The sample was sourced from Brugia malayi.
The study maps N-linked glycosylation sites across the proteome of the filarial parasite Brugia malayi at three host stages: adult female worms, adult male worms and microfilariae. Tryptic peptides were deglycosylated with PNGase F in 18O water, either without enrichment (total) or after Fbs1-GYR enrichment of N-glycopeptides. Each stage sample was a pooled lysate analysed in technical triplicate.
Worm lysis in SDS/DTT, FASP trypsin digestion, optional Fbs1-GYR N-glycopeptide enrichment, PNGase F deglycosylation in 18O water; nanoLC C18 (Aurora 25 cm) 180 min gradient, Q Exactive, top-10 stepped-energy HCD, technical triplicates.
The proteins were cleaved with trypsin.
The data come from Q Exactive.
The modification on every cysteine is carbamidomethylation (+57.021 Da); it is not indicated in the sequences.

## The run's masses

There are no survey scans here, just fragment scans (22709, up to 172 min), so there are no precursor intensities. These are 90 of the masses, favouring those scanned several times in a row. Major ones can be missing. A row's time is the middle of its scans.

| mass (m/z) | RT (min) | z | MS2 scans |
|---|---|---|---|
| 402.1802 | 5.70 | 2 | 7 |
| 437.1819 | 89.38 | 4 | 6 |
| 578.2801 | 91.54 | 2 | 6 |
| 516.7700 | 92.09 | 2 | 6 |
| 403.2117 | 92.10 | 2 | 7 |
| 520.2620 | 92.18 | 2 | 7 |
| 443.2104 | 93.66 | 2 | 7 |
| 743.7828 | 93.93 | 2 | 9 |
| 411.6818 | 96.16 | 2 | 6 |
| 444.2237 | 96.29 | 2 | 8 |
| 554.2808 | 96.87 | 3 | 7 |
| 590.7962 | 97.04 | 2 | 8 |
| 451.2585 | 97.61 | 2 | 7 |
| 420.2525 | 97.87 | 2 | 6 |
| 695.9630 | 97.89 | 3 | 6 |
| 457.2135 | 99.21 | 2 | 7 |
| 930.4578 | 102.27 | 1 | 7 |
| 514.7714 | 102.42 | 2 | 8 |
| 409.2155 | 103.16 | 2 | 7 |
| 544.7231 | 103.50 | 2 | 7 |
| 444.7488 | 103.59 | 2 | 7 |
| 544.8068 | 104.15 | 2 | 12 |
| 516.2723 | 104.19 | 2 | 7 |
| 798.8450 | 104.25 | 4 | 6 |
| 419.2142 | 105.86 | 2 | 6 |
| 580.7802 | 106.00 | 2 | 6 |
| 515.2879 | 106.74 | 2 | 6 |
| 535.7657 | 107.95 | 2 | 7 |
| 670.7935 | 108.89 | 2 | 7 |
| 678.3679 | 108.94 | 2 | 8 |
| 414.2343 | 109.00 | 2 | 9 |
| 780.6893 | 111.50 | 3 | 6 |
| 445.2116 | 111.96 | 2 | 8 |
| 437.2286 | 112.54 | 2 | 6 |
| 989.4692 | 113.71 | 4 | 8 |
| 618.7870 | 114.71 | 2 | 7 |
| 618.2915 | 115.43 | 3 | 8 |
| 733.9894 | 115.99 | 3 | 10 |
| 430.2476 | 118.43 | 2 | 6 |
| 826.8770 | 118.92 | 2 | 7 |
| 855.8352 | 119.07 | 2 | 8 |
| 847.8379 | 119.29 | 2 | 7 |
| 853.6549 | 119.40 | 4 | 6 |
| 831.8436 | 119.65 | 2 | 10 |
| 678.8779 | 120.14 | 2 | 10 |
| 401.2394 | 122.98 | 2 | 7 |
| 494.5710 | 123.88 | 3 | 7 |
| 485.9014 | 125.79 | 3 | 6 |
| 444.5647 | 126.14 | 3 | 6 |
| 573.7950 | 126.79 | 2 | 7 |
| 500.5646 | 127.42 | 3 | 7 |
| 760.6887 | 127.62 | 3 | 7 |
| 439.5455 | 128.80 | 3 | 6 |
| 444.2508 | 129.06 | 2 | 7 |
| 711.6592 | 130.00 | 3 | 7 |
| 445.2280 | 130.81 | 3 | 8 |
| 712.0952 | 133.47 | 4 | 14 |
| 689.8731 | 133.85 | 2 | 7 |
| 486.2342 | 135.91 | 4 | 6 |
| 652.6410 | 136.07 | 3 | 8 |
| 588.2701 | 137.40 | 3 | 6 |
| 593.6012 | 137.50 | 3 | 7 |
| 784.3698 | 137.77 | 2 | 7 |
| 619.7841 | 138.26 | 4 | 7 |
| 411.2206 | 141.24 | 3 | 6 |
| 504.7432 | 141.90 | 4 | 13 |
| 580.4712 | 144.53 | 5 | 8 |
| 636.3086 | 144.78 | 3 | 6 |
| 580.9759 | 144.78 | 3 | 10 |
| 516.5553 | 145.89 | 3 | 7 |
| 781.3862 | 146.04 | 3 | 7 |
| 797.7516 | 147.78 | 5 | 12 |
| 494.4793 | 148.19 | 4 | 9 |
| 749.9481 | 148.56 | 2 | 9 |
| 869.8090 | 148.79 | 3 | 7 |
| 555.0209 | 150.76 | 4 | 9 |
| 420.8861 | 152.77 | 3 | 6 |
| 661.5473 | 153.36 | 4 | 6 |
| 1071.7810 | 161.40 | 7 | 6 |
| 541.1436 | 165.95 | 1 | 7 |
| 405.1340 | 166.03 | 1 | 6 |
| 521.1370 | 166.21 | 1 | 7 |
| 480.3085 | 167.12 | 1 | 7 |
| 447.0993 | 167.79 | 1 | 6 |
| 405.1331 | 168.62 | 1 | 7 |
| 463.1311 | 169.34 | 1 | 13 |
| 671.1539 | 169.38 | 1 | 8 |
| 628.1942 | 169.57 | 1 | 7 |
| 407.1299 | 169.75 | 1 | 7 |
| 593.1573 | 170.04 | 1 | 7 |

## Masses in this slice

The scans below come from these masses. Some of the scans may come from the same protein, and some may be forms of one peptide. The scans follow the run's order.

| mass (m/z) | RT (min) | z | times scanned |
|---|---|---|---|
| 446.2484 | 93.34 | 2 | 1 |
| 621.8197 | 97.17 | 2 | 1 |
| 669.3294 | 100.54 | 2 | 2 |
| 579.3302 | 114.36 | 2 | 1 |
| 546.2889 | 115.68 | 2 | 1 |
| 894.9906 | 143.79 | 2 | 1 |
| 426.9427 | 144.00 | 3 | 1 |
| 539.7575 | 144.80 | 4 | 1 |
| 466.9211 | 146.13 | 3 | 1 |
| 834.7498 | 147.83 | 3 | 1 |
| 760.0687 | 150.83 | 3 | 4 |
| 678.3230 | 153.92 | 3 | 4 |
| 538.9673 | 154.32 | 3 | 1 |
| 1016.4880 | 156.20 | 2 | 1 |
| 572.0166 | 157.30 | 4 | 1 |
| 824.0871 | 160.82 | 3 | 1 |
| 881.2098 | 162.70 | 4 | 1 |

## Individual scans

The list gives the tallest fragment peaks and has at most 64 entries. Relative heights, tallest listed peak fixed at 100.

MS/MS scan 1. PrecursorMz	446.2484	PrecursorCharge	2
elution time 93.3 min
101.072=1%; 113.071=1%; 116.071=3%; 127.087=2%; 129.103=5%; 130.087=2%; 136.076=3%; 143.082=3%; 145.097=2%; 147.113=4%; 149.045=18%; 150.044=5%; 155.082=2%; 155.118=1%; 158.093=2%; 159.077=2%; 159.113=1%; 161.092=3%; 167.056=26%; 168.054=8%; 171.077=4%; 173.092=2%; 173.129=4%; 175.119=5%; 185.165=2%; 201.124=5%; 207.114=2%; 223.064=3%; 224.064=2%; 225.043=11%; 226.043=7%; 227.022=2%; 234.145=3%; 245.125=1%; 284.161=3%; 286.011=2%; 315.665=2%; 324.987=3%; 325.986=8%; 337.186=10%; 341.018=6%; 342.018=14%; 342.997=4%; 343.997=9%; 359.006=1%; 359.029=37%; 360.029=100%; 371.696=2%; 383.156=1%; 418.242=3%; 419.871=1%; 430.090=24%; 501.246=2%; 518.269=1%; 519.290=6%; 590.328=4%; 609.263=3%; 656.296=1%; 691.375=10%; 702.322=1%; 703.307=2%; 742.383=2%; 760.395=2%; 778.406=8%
Peak assignments: y1-NH3 (158.09), a2 (173.13), y1 (175.12), b2 (201.12), y2-NH3 (245.13), b3-H2O (284.16), y7-H2O^2 (337.19), y4 (418.24), y5 (519.29), y6 (590.33), y7 (691.38), y8-H2O (760.40), y8 (778.41)
Matches:
#1 ISTATGVSR: 99%

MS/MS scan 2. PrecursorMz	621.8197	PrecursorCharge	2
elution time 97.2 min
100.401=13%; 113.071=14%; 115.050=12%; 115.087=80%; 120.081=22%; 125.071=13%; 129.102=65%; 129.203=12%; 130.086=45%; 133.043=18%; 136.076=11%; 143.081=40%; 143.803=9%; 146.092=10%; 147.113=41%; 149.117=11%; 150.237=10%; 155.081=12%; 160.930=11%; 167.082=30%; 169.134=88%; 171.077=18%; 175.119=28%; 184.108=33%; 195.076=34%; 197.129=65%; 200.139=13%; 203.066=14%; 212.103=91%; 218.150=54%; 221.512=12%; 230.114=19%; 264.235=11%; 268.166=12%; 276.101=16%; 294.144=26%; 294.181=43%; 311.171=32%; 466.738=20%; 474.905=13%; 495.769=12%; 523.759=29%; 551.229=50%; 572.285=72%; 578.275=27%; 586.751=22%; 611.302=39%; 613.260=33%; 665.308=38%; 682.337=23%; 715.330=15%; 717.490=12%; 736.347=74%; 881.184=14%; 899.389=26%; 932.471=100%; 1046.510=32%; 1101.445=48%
Peak assignments: y1-H2O (129.10), y1-NH3 (130.09), y1 (147.11), a2 (169.13), int(PN-CO) (184.11), b2 (197.13), y2-H2O (200.14), int(SD) (203.07), int(PN) (212.10), y2 (218.15), int(PVA) (268.17), b3-NH3 (294.14), b3 (311.17), y10^2 (466.74), y11^2 (523.76), y12^2 (572.29), y6 (578.28), y7 (665.31), y8 (736.35), y10 (932.47), y11 (1046.51)
Matches:
#1 VPNPVASGTSDAK: 99%
Likely also present: AASDGCATSEFK, charge 2, m/z 622.27; its peaks: b2 (143.08), b3 (230.11), y2 (294.18), y5 (611.30), y6 (682.34), y8 (899.39), y10 (1101.45)

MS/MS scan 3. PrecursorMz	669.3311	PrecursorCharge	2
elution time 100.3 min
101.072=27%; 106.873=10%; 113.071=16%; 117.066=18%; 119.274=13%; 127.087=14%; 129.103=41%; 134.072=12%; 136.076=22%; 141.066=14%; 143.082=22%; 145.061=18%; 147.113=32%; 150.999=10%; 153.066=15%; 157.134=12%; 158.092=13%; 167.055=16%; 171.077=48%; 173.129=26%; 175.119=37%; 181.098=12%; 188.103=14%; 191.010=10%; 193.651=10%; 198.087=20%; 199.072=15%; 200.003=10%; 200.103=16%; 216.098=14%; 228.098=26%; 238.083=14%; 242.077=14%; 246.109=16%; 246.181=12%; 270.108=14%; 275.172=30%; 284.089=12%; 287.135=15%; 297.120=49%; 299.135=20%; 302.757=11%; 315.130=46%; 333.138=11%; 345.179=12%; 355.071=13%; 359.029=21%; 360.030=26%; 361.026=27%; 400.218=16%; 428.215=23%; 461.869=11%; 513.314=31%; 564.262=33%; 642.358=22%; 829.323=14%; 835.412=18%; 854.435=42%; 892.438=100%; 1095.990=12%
Peak assignments: a2 (117.07), y1-H2O (129.10), b2 (145.06), y1 (147.11), int(GGT-H2O) (198.09), int(GGT) (216.10), b3-H2O (228.10), b3 (246.11), y3 (275.17), b4-H2O (315.13), b4 (333.14), b5-H2O (428.22), y6 (564.26), y9 (835.41), y10 (892.44)
Matches:
#1 SGTSIGGTISSDGAK: 99%

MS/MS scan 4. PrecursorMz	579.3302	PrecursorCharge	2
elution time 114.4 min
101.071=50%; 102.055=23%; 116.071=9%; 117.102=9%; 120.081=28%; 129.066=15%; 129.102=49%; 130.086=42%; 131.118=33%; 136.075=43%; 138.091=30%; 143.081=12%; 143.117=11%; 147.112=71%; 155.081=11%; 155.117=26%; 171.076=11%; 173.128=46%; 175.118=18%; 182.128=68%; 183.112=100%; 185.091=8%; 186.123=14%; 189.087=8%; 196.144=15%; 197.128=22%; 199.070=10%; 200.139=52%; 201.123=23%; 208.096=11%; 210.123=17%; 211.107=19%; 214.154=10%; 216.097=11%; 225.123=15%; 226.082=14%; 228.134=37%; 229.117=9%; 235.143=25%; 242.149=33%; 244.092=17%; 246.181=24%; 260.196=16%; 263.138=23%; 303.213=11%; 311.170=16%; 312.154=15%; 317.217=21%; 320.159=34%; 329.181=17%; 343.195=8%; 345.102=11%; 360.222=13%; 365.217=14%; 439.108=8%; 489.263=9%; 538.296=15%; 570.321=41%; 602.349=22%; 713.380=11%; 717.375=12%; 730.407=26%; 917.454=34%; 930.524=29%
Peak assignments: a1 (101.07), imm E (102.06), y1-H2O (129.10), y1-NH3 (130.09), y1 (147.11), a2 (200.14), b2-H2O (210.12), b2-NH3 (211.11), b2 (228.13), y2 (246.18), b3-H2O (311.17), b3-NH3 (312.15), b3 (329.18), y3-NH3 (343.20), y3 (360.22), y4 (489.26), b5-H2O (538.30), p-H2O^2 (570.32), y5 (602.35), y6-NH3 (713.38), y6 (730.41), y8 (930.52)
Matches:
#1 QVTVQIENVK: 99%

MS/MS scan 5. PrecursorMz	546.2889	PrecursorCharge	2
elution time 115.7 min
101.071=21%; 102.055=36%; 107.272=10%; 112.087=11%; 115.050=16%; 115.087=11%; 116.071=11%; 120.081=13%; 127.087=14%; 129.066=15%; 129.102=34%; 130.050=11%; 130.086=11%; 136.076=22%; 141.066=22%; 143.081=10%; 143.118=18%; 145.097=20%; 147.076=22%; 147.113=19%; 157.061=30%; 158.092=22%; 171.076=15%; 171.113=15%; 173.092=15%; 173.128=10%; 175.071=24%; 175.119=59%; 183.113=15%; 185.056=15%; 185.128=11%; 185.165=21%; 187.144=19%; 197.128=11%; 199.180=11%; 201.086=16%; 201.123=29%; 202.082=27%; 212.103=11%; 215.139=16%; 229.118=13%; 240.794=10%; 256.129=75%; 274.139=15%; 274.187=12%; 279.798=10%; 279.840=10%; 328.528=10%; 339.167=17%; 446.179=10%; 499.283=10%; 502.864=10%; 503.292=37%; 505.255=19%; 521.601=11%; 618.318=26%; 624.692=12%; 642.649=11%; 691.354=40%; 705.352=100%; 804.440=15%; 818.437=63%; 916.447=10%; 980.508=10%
Peak assignments: imm R-NH3 (112.09), a2 (147.08), b2-H2O (157.06), y1-NH3 (158.09), b2 (175.07), y1 (175.12), b3-H2O (256.13), b3 (274.14), y2 (274.19), y5 (503.29), y6 (618.32), y7 (705.35), y8 (818.44)
Matches:
#1 SSVLSDASAVR: 99%

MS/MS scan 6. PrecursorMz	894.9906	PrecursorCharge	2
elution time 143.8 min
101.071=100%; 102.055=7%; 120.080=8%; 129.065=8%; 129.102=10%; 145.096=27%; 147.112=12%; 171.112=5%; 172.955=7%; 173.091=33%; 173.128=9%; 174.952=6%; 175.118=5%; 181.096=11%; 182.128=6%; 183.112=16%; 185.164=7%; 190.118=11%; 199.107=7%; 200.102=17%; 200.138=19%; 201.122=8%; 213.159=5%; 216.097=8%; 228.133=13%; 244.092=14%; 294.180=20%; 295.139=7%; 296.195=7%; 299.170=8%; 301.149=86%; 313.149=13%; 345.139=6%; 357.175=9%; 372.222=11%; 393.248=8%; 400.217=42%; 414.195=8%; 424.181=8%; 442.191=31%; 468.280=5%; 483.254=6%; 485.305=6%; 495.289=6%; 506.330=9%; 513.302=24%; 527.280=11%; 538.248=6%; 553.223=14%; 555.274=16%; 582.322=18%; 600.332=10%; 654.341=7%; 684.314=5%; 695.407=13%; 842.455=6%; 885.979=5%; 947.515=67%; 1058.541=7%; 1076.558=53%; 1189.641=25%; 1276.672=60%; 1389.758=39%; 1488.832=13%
Peak assignments: imm Q (101.07), imm E (102.06), imm F (120.08), y1-H2O (129.10), a2 (145.10), y1 (147.11), int(PT-CO) (171.11), b2 (173.09), int(LS-CO) (173.13), int(PT-H2O) (181.10), int(LS-H2O) (183.11), int(VL-CO) (185.16), int(PT) (199.11), int(AQ) (200.10), int(QV-CO) (200.14), int(LS) (201.12), int(VL) (213.16), int(TN) (216.10), int(QV) (228.13), int(NE) (244.09), y2 (294.18), int(PTN-H2O) (295.14), int(AQV) (299.17), b3 (301.15), int(PTN) (313.15), int(TNE) (345.14), int(NEL) (357.18), a4 (372.22), y3 (393.25), b4 (400.22), int(EPTN) (442.19), a5 (485.31), b5-H2O (495.29), y4 (506.33), b5 (513.30), int(PTNEL) (555.27), b6-H2O (582.32), b6 (600.33), int(PTNELV) (654.34), b7-H2O (695.41), b8 (842.46), p-H2O^2 (885.98), y8 (947.52), y9-H2O (1058.54), y9 (1076.56), y10 (1189.64), y11 (1276.67), y12 (1389.76), y13 (1488.83)
Matches:
#1 TAQVLSIEPTNELVFK: 99%

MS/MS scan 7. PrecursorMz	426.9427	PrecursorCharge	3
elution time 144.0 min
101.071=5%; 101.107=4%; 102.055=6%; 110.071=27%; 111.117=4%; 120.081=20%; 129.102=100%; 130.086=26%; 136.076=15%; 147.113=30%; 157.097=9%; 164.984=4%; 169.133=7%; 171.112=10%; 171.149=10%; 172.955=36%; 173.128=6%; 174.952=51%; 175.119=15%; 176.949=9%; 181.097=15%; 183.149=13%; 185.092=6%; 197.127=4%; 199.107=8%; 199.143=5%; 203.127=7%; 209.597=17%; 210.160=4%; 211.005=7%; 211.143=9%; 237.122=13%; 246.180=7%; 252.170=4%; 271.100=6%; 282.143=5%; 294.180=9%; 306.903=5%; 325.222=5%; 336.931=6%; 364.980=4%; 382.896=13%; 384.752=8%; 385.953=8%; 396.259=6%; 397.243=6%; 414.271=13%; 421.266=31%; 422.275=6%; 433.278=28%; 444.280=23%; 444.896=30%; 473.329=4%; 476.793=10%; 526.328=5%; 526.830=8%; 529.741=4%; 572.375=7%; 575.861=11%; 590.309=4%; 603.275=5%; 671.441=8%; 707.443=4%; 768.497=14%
Peak assignments: a1 (101.11), y1-H2O (129.10), y1-NH3 (130.09), y1 (147.11), b2-H2O (210.16), b2-NH3 (211.14), y2 (246.18), int(SPP) (282.14), int(PPV) (294.18), int(PVK) (325.22), y7^2 (384.75), b4-H2O (396.26), b4-NH3 (397.24), b4 (414.27), p-NH3^3 (421.27), int(PPVK) (422.28), y8^2 (433.28), y4 (444.28), y9^2 (476.79), y10^2 (526.33), y5 (572.38), y11^2 (575.86), y6 (671.44), b7 (707.44), y7 (768.50)
Matches:
#1 KVVSPPVKPTVK: 99%

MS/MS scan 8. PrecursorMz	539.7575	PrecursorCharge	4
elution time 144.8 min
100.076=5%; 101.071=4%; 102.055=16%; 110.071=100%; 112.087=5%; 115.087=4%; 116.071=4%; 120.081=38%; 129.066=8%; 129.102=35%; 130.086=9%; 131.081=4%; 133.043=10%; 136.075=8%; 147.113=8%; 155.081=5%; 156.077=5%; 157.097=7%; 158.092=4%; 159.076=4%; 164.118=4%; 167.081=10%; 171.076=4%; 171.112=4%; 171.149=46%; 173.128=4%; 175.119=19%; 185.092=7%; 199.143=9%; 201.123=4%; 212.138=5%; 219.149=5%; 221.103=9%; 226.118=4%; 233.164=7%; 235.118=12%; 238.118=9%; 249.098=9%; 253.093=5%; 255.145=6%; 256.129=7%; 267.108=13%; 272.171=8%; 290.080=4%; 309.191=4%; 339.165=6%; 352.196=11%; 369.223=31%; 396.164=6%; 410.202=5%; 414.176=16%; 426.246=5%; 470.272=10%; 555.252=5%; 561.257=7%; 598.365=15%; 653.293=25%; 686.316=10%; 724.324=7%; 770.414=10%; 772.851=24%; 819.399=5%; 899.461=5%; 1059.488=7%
Peak assignments: imm E (102.06), imm H (110.07), imm R-NH3 (112.09), imm F (120.08), int(SA-CO) (131.08), imm C(cam) (133.04), int(PS-CO) (157.10), y1-NH3 (158.09), int(SA) (159.08), int(PS-H2O) (167.08), a2 (171.15), y1 (175.12), int(PS) (185.09), b2 (199.14), int(HP) (235.12), int(PSA-H2O) (238.12), int(EH-H2O) (249.10), y2-NH3 (255.15), int(PSA) (256.13), int(EH) (267.11), y2 (272.17), int(EC) (290.08), y3-NH3 (352.20), y3 (369.22), int(FEH-H2O) (396.16), int(FEH) (414.18), y4 (470.27), y15^3 (561.26), y5 (598.37), y17^3 (653.29), y18^3 (686.32), y13^2 (724.32), y7 (770.41), y14^2 (772.85), y8 (899.46), y9 (1059.49)
Matches:
#1 VVFEHPSATECEGDKTPPR: 99%

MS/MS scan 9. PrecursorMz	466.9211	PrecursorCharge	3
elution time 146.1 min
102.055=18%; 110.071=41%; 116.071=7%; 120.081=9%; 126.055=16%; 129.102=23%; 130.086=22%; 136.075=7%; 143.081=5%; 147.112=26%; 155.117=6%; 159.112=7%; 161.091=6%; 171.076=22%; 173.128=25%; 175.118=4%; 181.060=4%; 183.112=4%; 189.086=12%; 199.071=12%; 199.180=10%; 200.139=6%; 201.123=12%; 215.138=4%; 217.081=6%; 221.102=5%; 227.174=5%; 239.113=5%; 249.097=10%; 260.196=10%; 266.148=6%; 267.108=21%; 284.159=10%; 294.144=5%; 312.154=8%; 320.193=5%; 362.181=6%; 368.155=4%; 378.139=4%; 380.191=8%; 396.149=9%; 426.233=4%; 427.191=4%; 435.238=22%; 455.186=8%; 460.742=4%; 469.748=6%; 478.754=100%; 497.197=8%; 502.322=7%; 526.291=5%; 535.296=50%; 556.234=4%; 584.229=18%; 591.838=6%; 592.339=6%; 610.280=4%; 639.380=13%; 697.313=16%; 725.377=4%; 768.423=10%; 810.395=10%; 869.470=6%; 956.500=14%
Peak assignments: a1 (102.06), imm H (110.07), y1-H2O (129.10), y1-NH3 (130.09), y1 (147.11), int(SI-CO) (173.13), int(SI-H2O) (183.11), a2 (189.09), b2-H2O (199.07), int(IL-CO) (199.18), int(SI) (201.12), b2 (217.08), int(IL) (227.17), int(EH-CO) (239.11), int(EH-H2O) (249.10), y2 (260.20), int(EH) (267.11), b3-H2O (312.15), y5^2 (320.19), int(HEI-H2O) (362.18), int(TEH) (368.16), int(EHE-H2O) (378.14), int(HEI) (380.19), int(EHE) (396.15), y7-H2O^2 (426.23), y7^2 (435.24), int(STEH) (455.19), y8-H2O^2 (469.75), y8^2 (478.75), int(TEHE) (497.20), y4 (502.32), y9-H2O^2 (526.29), y9^2 (535.30), y10^2 (591.84), y10^2 13C (592.34), y5 (639.38), y6 (768.42), y7 (869.47), y8 (956.50)
Matches:
#1 ESILSTEHEILK: 99%

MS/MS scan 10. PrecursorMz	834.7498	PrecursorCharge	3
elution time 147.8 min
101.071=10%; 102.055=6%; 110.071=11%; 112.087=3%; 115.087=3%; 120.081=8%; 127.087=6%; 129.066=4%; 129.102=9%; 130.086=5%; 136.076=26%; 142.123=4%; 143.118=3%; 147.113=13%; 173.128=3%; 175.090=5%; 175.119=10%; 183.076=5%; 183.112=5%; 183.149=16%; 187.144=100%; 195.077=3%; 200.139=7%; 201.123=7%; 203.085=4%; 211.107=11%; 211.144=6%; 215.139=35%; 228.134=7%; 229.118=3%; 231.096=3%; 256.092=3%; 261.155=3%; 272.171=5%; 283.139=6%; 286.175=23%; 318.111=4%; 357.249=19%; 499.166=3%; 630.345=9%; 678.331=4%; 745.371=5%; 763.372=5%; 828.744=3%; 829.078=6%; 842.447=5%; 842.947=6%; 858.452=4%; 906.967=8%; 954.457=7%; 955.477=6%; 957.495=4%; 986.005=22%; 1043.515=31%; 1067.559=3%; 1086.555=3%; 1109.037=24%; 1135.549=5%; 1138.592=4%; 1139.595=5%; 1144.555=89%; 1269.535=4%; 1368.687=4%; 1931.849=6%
Peak assignments: imm E (102.06), imm R-NH3 (112.09), y1-H2O (129.10), y1-NH3 (130.09), y1 (147.11), int(AM-CO) (175.09), int(PI-CO) (183.15), a2 (187.14), int(EV-CO) (201.12), int(AM) (203.09), int(EV-H2O) (211.11), int(PI) (211.14), b2 (215.14), int(EV) (229.12), int(TE) (231.10), b3 (286.18), int(AMD) (318.11), y3 (357.25), y6 (630.35), y7 (745.37), y22^3 (763.37), p-H2O^3 (828.74), p-NH3^3 (829.08), y16^2 (842.45), y16^2 13C (842.95), y8 (858.45), y17^2 (906.97), y18^2 (957.50), y19^2 (986.01), y20^2 (1043.52), y21^2 (1109.04), y22-H2O^2 (1135.55), y22^2 (1144.56)
Matches:
#1 TIAMDGTEGLVRGDEVIDTGDPIK: 99%

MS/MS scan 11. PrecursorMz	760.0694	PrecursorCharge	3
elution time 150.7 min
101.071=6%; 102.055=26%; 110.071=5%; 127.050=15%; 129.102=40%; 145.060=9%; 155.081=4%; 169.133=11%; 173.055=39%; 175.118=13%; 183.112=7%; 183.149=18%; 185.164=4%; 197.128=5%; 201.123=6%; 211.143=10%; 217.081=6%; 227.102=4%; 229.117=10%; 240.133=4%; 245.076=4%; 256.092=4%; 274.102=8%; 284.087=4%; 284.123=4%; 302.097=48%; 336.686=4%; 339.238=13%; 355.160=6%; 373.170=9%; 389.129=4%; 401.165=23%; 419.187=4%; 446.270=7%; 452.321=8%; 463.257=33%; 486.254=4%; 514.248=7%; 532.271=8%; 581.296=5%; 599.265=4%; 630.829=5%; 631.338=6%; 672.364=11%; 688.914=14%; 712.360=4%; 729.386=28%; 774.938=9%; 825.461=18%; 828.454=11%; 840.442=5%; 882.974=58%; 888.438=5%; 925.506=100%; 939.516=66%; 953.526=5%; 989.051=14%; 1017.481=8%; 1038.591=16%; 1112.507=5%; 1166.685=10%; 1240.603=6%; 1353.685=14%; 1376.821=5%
Peak assignments: imm E (102.06), a2 (145.06), int(GP) (155.08), int(PV-CO) (169.13), b2 (173.06), y1 (175.12), int(PI-CO) (183.15), int(PV) (197.13), int(EV-CO) (201.12), int(PI) (211.14), int(DT) (217.08), int(PE) (227.10), int(EV) (229.12), int(DE) (245.08), a3 (274.10), b3-H2O (284.09), int(GPE) (284.12), b3 (302.10), y6^2 (336.69), int(PIK) (339.24), a4 (373.17), int(DTGD) (389.13), b4 (401.17), y4 (446.27), int(PIKI) (452.32), y9^2 (463.26), a5 (486.25), b5 (514.25), y6 (672.36), y13^2 (688.91), y7-NH3 (712.36), y7 (729.39), y15^2 (774.94), y16^2 (825.46), y8 (828.45), y17^2 (882.97), y9 (925.51), y18^2 (939.52), y19^2 (989.05), y10 (1038.59), b11 (1112.51), y11 (1166.69), b12 (1240.60), b13 (1353.69), y13 (1376.82)
Matches:
#1 GDEVIDTGDPIKIPVGPETLGR: 99%

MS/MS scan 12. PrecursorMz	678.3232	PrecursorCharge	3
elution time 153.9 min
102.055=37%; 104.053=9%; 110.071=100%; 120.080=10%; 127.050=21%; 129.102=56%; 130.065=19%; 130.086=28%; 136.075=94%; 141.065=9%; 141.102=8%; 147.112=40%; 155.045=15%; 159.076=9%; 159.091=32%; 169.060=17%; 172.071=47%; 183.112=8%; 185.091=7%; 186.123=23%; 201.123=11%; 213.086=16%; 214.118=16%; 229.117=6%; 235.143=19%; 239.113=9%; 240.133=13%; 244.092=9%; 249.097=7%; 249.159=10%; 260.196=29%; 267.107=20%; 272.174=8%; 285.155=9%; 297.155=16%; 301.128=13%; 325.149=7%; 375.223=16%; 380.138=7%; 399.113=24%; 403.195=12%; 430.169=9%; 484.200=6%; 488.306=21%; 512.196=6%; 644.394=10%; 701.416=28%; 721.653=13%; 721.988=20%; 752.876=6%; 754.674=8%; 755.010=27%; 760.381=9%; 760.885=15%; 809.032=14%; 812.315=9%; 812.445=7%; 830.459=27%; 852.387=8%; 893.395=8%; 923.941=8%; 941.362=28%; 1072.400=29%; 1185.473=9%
Peak assignments: a1 (102.06), imm M (104.05), imm H (110.07), y1-H2O (129.10), y1-NH3 (130.09), imm Y (136.08), y1 (147.11), a2 (159.08), b2-H2O (169.06), int(DL-CO) (201.12), int(GGV) (214.12), int(DL) (229.12), int(HE-CO) (239.11), int(EGG) (244.09), int(HE-H2O) (249.10), y2 (260.20), int(HE) (267.11), int(YH) (301.13), y3 (375.22), b4-H2O (399.11), int(YHE) (430.17), y4 (488.31), b5-H2O (512.20), y6 (644.39), y7 (701.42), b7-H2O (812.32), y8-H2O (812.45), y8 (830.46), y16^2 (923.94), b8-H2O (941.36), b9-H2O (1072.40), b10-H2O (1185.47)
Matches:
#1 EGN(+0.98)DLYHEMIEGGVIDLK: 90%

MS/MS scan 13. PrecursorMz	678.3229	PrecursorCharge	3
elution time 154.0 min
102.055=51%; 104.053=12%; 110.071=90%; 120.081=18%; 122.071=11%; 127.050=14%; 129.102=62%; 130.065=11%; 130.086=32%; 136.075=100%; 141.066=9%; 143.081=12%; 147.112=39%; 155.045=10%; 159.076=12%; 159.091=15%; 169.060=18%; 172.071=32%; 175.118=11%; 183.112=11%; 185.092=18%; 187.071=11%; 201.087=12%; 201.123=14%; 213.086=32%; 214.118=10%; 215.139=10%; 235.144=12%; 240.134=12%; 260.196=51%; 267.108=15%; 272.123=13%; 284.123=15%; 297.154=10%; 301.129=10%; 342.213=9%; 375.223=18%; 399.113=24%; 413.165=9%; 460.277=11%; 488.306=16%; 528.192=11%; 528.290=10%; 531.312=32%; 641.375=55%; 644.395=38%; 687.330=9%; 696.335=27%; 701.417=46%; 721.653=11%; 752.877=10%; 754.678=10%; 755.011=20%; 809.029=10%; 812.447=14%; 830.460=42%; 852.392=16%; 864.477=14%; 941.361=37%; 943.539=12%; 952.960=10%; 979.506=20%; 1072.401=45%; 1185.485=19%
Same precursor as scan 12 and at about the same time. The peaks in common include that scan's y1, y2, y3, y4, y6, y7 and y8.
Peak assignments: a1 (102.06), imm M (104.05), imm H (110.07), y1-H2O (129.10), y1-NH3 (130.09), imm Y (136.08), y1 (147.11), a2 (159.08), b2-H2O (169.06), b2 (187.07), int(GGV) (214.12), y2 (260.20), int(HE) (267.11), int(YH) (301.13), y3 (375.22), b4-H2O (399.11), y4 (488.31), y6 (644.40), y7 (701.42), y8-H2O (812.45), y8 (830.46), b8-H2O (941.36), y9 (943.54), b9-H2O (1072.40), b10-H2O (1185.49)
Matches:
#1 EGN(+0.98)DLYHEMIEGGVIDLK: 95%

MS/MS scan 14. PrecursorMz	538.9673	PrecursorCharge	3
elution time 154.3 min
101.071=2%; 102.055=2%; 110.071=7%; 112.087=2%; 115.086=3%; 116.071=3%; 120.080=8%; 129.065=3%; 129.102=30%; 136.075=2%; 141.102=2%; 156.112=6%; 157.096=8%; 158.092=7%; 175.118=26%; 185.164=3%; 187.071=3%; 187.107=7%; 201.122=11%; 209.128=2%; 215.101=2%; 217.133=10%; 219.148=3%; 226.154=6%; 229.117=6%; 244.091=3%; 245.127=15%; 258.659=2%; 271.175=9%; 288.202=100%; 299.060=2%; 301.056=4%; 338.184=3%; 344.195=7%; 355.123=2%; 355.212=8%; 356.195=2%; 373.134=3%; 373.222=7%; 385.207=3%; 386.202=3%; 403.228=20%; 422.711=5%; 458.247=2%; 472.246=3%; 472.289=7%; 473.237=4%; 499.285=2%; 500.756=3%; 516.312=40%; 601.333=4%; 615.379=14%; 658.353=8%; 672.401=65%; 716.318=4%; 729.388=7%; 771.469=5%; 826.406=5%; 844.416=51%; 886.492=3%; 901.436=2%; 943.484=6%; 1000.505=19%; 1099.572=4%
Peak assignments: int(GA-CO) (101.07), imm E (102.06), imm R-NH3 (112.09), imm F (120.08), int(GA) (129.07), int(VG-CO) (129.10), int(VG) (157.10), y1-NH3 (158.09), y1 (175.12), int(EG) (187.07), int(DV-CO) (187.11), int(VE-CO) (201.12), b2-NH3 (209.13), int(DV) (215.10), int(PF-CO) (217.13), b2 (226.15), int(VE) (229.12), int(GAD) (244.09), int(PF) (245.13), y4^2 (258.66), y2-NH3 (271.18), y2 (288.20), int(PFV) (344.20), b3-H2O (355.21), b3-NH3 (356.20), int(EGAD) (373.13), b3 (373.22), int(GVLD) (385.21), y3-NH3 (386.20), y3 (403.23), b8^2 (422.71), b9^2 (472.25), b4 (472.29), int(PFVE) (473.24), y4-NH3 (499.29), b10^2 (500.76), y4 (516.31), b5 (601.33), y5 (615.38), b6 (658.35), y6 (672.40), b7 (729.39), y7 (771.47), b8-H2O (826.41), b8 (844.42), y8 (886.49), b9 (943.48), b10 (1000.51), b11 (1099.57)
Matches:
#1 KPFVEGADVGVLDIR: 99%

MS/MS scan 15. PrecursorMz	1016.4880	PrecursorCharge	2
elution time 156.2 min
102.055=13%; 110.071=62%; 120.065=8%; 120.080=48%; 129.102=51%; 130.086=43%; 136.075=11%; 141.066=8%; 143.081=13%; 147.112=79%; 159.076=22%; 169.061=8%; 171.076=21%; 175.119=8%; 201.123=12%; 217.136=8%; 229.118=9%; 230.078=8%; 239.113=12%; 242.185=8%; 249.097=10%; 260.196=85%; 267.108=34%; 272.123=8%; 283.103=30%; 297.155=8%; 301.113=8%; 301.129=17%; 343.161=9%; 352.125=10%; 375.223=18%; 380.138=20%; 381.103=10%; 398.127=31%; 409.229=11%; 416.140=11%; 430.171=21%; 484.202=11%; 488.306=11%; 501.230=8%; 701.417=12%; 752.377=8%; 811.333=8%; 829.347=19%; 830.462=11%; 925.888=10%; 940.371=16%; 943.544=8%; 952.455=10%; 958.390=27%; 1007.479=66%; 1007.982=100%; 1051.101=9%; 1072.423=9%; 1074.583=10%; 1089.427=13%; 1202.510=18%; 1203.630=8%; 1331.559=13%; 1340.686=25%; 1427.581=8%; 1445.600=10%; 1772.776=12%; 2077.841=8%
Against scan 13, the neutral mass is about 0.99 Da lighter. Shared peaks include that scan's y1, y2, y3, y4, y7, y8 and y9.
Peak assignments: a1 (102.06), imm H (110.07), y1-H2O (129.10), y1-NH3 (130.09), imm Y (136.08), y1 (147.11), a2 (159.08), b2-H2O (169.06), int(DL-CO) (201.12), int(DL) (229.12), int(ND) (230.08), int(HE-CO) (239.11), y2-H2O (242.19), int(HE-H2O) (249.10), y2 (260.20), int(HE) (267.11), b3-H2O (283.10), b3 (301.11), int(YH) (301.13), int(NDL) (343.16), y3 (375.22), b4-H2O (398.13), b4 (416.14), int(YHE) (430.17), y4 (488.31), y7 (701.42), y13^2 (752.38), b7-H2O (811.33), b7 (829.35), y8 (830.46), b8-H2O (940.37), y9 (943.54), b8 (958.39), p-H2O^2 (1007.48), p-NH3^2 (1007.98), y10 (1074.58), b9 (1089.43), b10 (1202.51), y11 (1203.63), b11 (1331.56), y12 (1340.69), b13-H2O (1427.58), b13 (1445.60), b16 (1772.78)
Matches:
#1 EGNDLYHEMIEGGVIDLK: 99%

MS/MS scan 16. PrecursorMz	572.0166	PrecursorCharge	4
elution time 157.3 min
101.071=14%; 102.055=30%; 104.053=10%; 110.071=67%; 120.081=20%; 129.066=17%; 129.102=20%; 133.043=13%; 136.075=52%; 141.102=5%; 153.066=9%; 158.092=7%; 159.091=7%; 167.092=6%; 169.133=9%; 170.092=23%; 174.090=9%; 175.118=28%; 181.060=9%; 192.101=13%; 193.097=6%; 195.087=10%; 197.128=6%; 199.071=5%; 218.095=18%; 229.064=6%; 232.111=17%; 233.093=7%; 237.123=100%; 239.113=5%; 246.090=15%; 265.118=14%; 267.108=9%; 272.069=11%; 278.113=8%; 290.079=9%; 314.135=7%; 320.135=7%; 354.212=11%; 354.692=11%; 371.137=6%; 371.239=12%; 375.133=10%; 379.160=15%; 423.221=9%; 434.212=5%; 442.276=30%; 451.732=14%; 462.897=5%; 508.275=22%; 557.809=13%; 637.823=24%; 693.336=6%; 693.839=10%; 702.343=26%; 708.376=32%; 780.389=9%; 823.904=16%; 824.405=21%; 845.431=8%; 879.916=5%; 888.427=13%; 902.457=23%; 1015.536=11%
Peak assignments: imm E (102.06), imm M (104.05), imm H (110.07), imm C(cam) (133.04), imm Y (136.08), y1-NH3 (158.09), int(GH-CO) (167.09), int(PV-CO) (169.13), y1 (175.12), int(GH) (195.09), int(PV) (197.13), int(NM-CO) (218.10), a2 (237.12), int(HE-CO) (239.11), int(NM) (246.09), b2 (265.12), int(HE) (267.11), int(EC-H2O) (272.07), int(YN) (278.11), int(EC) (290.08), y3-NH3 (354.21), y6^2 (354.69), y3 (371.24), int(NME) (375.13), b3 (379.16), y7^2 (423.22), y4 (442.28), y8^2 (451.73), y9^2 (508.28), y10^2 (557.81), y11^2 (637.82), y12-H2O^2 (693.34), y12-H2O^2 13C (693.84), y12^2 (702.34), y6 (708.38), y14^2 (780.39), y15^2 (823.90), y15^2 13C (824.41), y7 (845.43), y16-NH3^2 (879.92), y16^2 (888.43), y8 (902.46), y9 (1015.54)
Matches:
#1 TYNMESGVECVLGHHEAPVR: 99%

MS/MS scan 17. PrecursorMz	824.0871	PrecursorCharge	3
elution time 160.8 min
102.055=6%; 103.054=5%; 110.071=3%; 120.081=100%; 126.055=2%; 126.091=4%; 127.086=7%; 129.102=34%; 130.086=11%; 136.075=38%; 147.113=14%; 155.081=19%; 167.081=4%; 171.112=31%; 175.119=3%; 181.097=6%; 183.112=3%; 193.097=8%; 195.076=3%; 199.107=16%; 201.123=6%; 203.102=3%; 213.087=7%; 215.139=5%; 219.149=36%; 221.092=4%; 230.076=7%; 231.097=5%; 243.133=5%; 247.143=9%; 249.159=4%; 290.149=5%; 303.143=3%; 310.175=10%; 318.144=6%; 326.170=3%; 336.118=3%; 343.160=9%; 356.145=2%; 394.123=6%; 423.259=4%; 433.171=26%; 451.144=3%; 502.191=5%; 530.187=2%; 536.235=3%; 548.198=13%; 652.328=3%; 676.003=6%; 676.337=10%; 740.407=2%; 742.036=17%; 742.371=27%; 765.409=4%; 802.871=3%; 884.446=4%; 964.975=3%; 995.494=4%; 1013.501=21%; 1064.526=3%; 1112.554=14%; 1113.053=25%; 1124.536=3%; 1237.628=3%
Peak assignments: imm E (102.06), imm F (120.08), int(PG-CO) (127.09), y1-H2O (129.10), y1-NH3 (130.09), imm Y (136.08), y1 (147.11), int(PG) (155.08), int(PT-CO) (171.11), int(PT-H2O) (181.10), int(GY-CO) (193.10), int(PT) (199.11), int(ET-CO) (203.10), int(ET-H2O) (213.09), int(LE-CO) (215.14), a2 (219.15), int(GY) (221.09), int(ND) (230.08), int(ET) (231.10), int(LE) (243.13), b2 (247.14), y2 (310.18), int(PGY) (318.14), int(GYD) (336.12), int(IND) (343.16), int(YDD) (394.12), y3 (423.26), int(PGYD) (433.17), int(GYDD) (451.14), int(PGYDD) (548.20), y5 (652.33), y19^3 (742.04), y19^3 13C (742.37), y6 (765.41), y16^2 (964.98), y8 (995.49), y17^2 (1013.50), y19^2 (1112.55), y19^2 13C (1113.05), y9 (1124.54), y10 (1237.63)
Matches:
#1 FVPTPGYDDLKLETEINDLYK: 99%

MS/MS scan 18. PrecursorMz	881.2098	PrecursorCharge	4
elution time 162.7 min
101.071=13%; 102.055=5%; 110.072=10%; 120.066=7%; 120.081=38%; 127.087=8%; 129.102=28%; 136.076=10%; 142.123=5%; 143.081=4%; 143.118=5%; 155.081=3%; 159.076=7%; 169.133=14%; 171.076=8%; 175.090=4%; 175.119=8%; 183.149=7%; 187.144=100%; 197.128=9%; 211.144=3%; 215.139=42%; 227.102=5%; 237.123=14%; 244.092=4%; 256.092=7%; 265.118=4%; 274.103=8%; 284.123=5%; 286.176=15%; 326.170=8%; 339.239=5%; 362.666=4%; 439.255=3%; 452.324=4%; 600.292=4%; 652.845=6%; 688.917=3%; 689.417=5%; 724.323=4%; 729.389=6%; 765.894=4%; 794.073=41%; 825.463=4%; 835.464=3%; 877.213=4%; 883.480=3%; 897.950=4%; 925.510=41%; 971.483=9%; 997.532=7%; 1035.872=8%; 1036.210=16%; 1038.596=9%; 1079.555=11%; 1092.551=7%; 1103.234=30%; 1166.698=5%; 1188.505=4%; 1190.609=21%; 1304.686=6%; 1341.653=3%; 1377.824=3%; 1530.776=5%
Compared with scan 10, the neutral mass is about 1019.58 Da heavier. The peaks in common include that scan's b2 and b3. Shifted by that mass, divided by the ion's charge: that scan's y1 to 1166.70 (y11 here), y22^3 to 1103.23 (y32^3 here).
Peak assignments: imm E (102.06), int(GP-CO) (127.09), int(GP) (155.08), int(GT) (159.08), y1 (175.12), int(PI-CO) (183.15), a2 (187.14), b2-H2O (197.13), int(PI) (211.14), b2 (215.14), int(PE) (227.10), int(DGT-H2O) (256.09), int(DGT) (274.10), int(GPE) (284.12), b3 (286.18), int(DPI) (326.17), int(PIK) (339.24), int(PIKI) (452.32), y13^2 (688.92), y13^2 13C (689.42), y7 (729.39), y16^2 (825.46), y9 (925.51), y29^3 (997.53), y30^3 (1035.87), y30^3 13C (1036.21), y10 (1038.60), y31^3 (1079.56), y32^3 (1103.23), y11 (1166.70)
Matches:
#1 TIAMDGTEGLVRGDEVIDTGDPIKIPVGPETLGR: 90%

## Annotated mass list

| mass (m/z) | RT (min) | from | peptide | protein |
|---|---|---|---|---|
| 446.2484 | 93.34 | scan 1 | ISTATGVSR | Major sperm protein (A0A7I4KRB8) |
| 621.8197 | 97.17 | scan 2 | VPNPVASGTSDAK | Major sperm protein (A0A7I4KRB8) |
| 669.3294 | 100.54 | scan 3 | SGTSIGGTISSDGAK | Major sperm protein (A0A7I4KRB8) |
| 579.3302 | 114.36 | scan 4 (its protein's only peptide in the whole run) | QVTVQIENVK | IgGFc-binding protein N-terminal domain-containing protein (A0A4E9EZQ4) (rests on one peptide) |
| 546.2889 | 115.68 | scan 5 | SSVLSDASAVR | Major sperm protein (A0A7I4KRB8) |
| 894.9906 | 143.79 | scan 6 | TAQVLSIEPTNELVFK | Major sperm protein (A0A4E9FNH6) |
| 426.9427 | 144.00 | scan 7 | KVVSPPVKPTVK | bma-atp-2 |
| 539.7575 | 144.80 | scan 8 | VVFEHPSATECEGDKTPPR | Major sperm protein (A0A4E9FNH6) |
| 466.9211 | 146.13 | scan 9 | ESILSTEHEILK | Major sperm protein (A0A7I4KRB8) |
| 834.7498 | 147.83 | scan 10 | TIAMDGTEGLVRGDEVIDTGDPIK | bma-atp-2 |
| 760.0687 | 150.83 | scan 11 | GDEVIDTGDPIKIPVGPETLGR | bma-atp-2 |
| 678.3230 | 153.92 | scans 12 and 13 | EGN(+0.98)DLYHEMIEGGVIDLK | bma-atp-2 |
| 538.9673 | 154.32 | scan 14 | KPFVEGADVGVLDIR | Major sperm protein (A0A7I4KRB8) |
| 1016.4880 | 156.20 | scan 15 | EGNDLYHEMIEGGVIDLK | bma-atp-2 |
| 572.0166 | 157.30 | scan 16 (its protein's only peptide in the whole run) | TYNMESGVECVLGHHEAPVR | Bma-bub-3 (rests on one peptide) |
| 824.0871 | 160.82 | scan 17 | FVPTPGYDDLKLETEINDLYK | Major sperm protein (A0A7I4KRB8) |
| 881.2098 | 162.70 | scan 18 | TIAMDGTEGLVRGDEVIDTGDPIKIPVGPETLGR | bma-atp-2 |

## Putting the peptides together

- Scans 1, 2, 3, 5, 9, 14 and 17: 7 peptides of Major sperm protein (Bm8272, A0A7I4KRB8). These scans cover residues 92-106, 145-165, 168-179, 309-323, 350-371 and 401-411 of its 545 residues.
- Scans 6 and 8: 2 peptides of Major sperm protein (Bm3796, A0A4E9FNH6). These scans cover residues 4-19 and 124-142 of its 232 residues.
- Scans 7, 10, 11, 12, 13, 15 and 18: 5 peptides of ATP synthase subunit beta (bma-atp-2, A0A0H5SQ34). These scans cover residues 66-77, 130-163 and 262-279 of its 548 residues.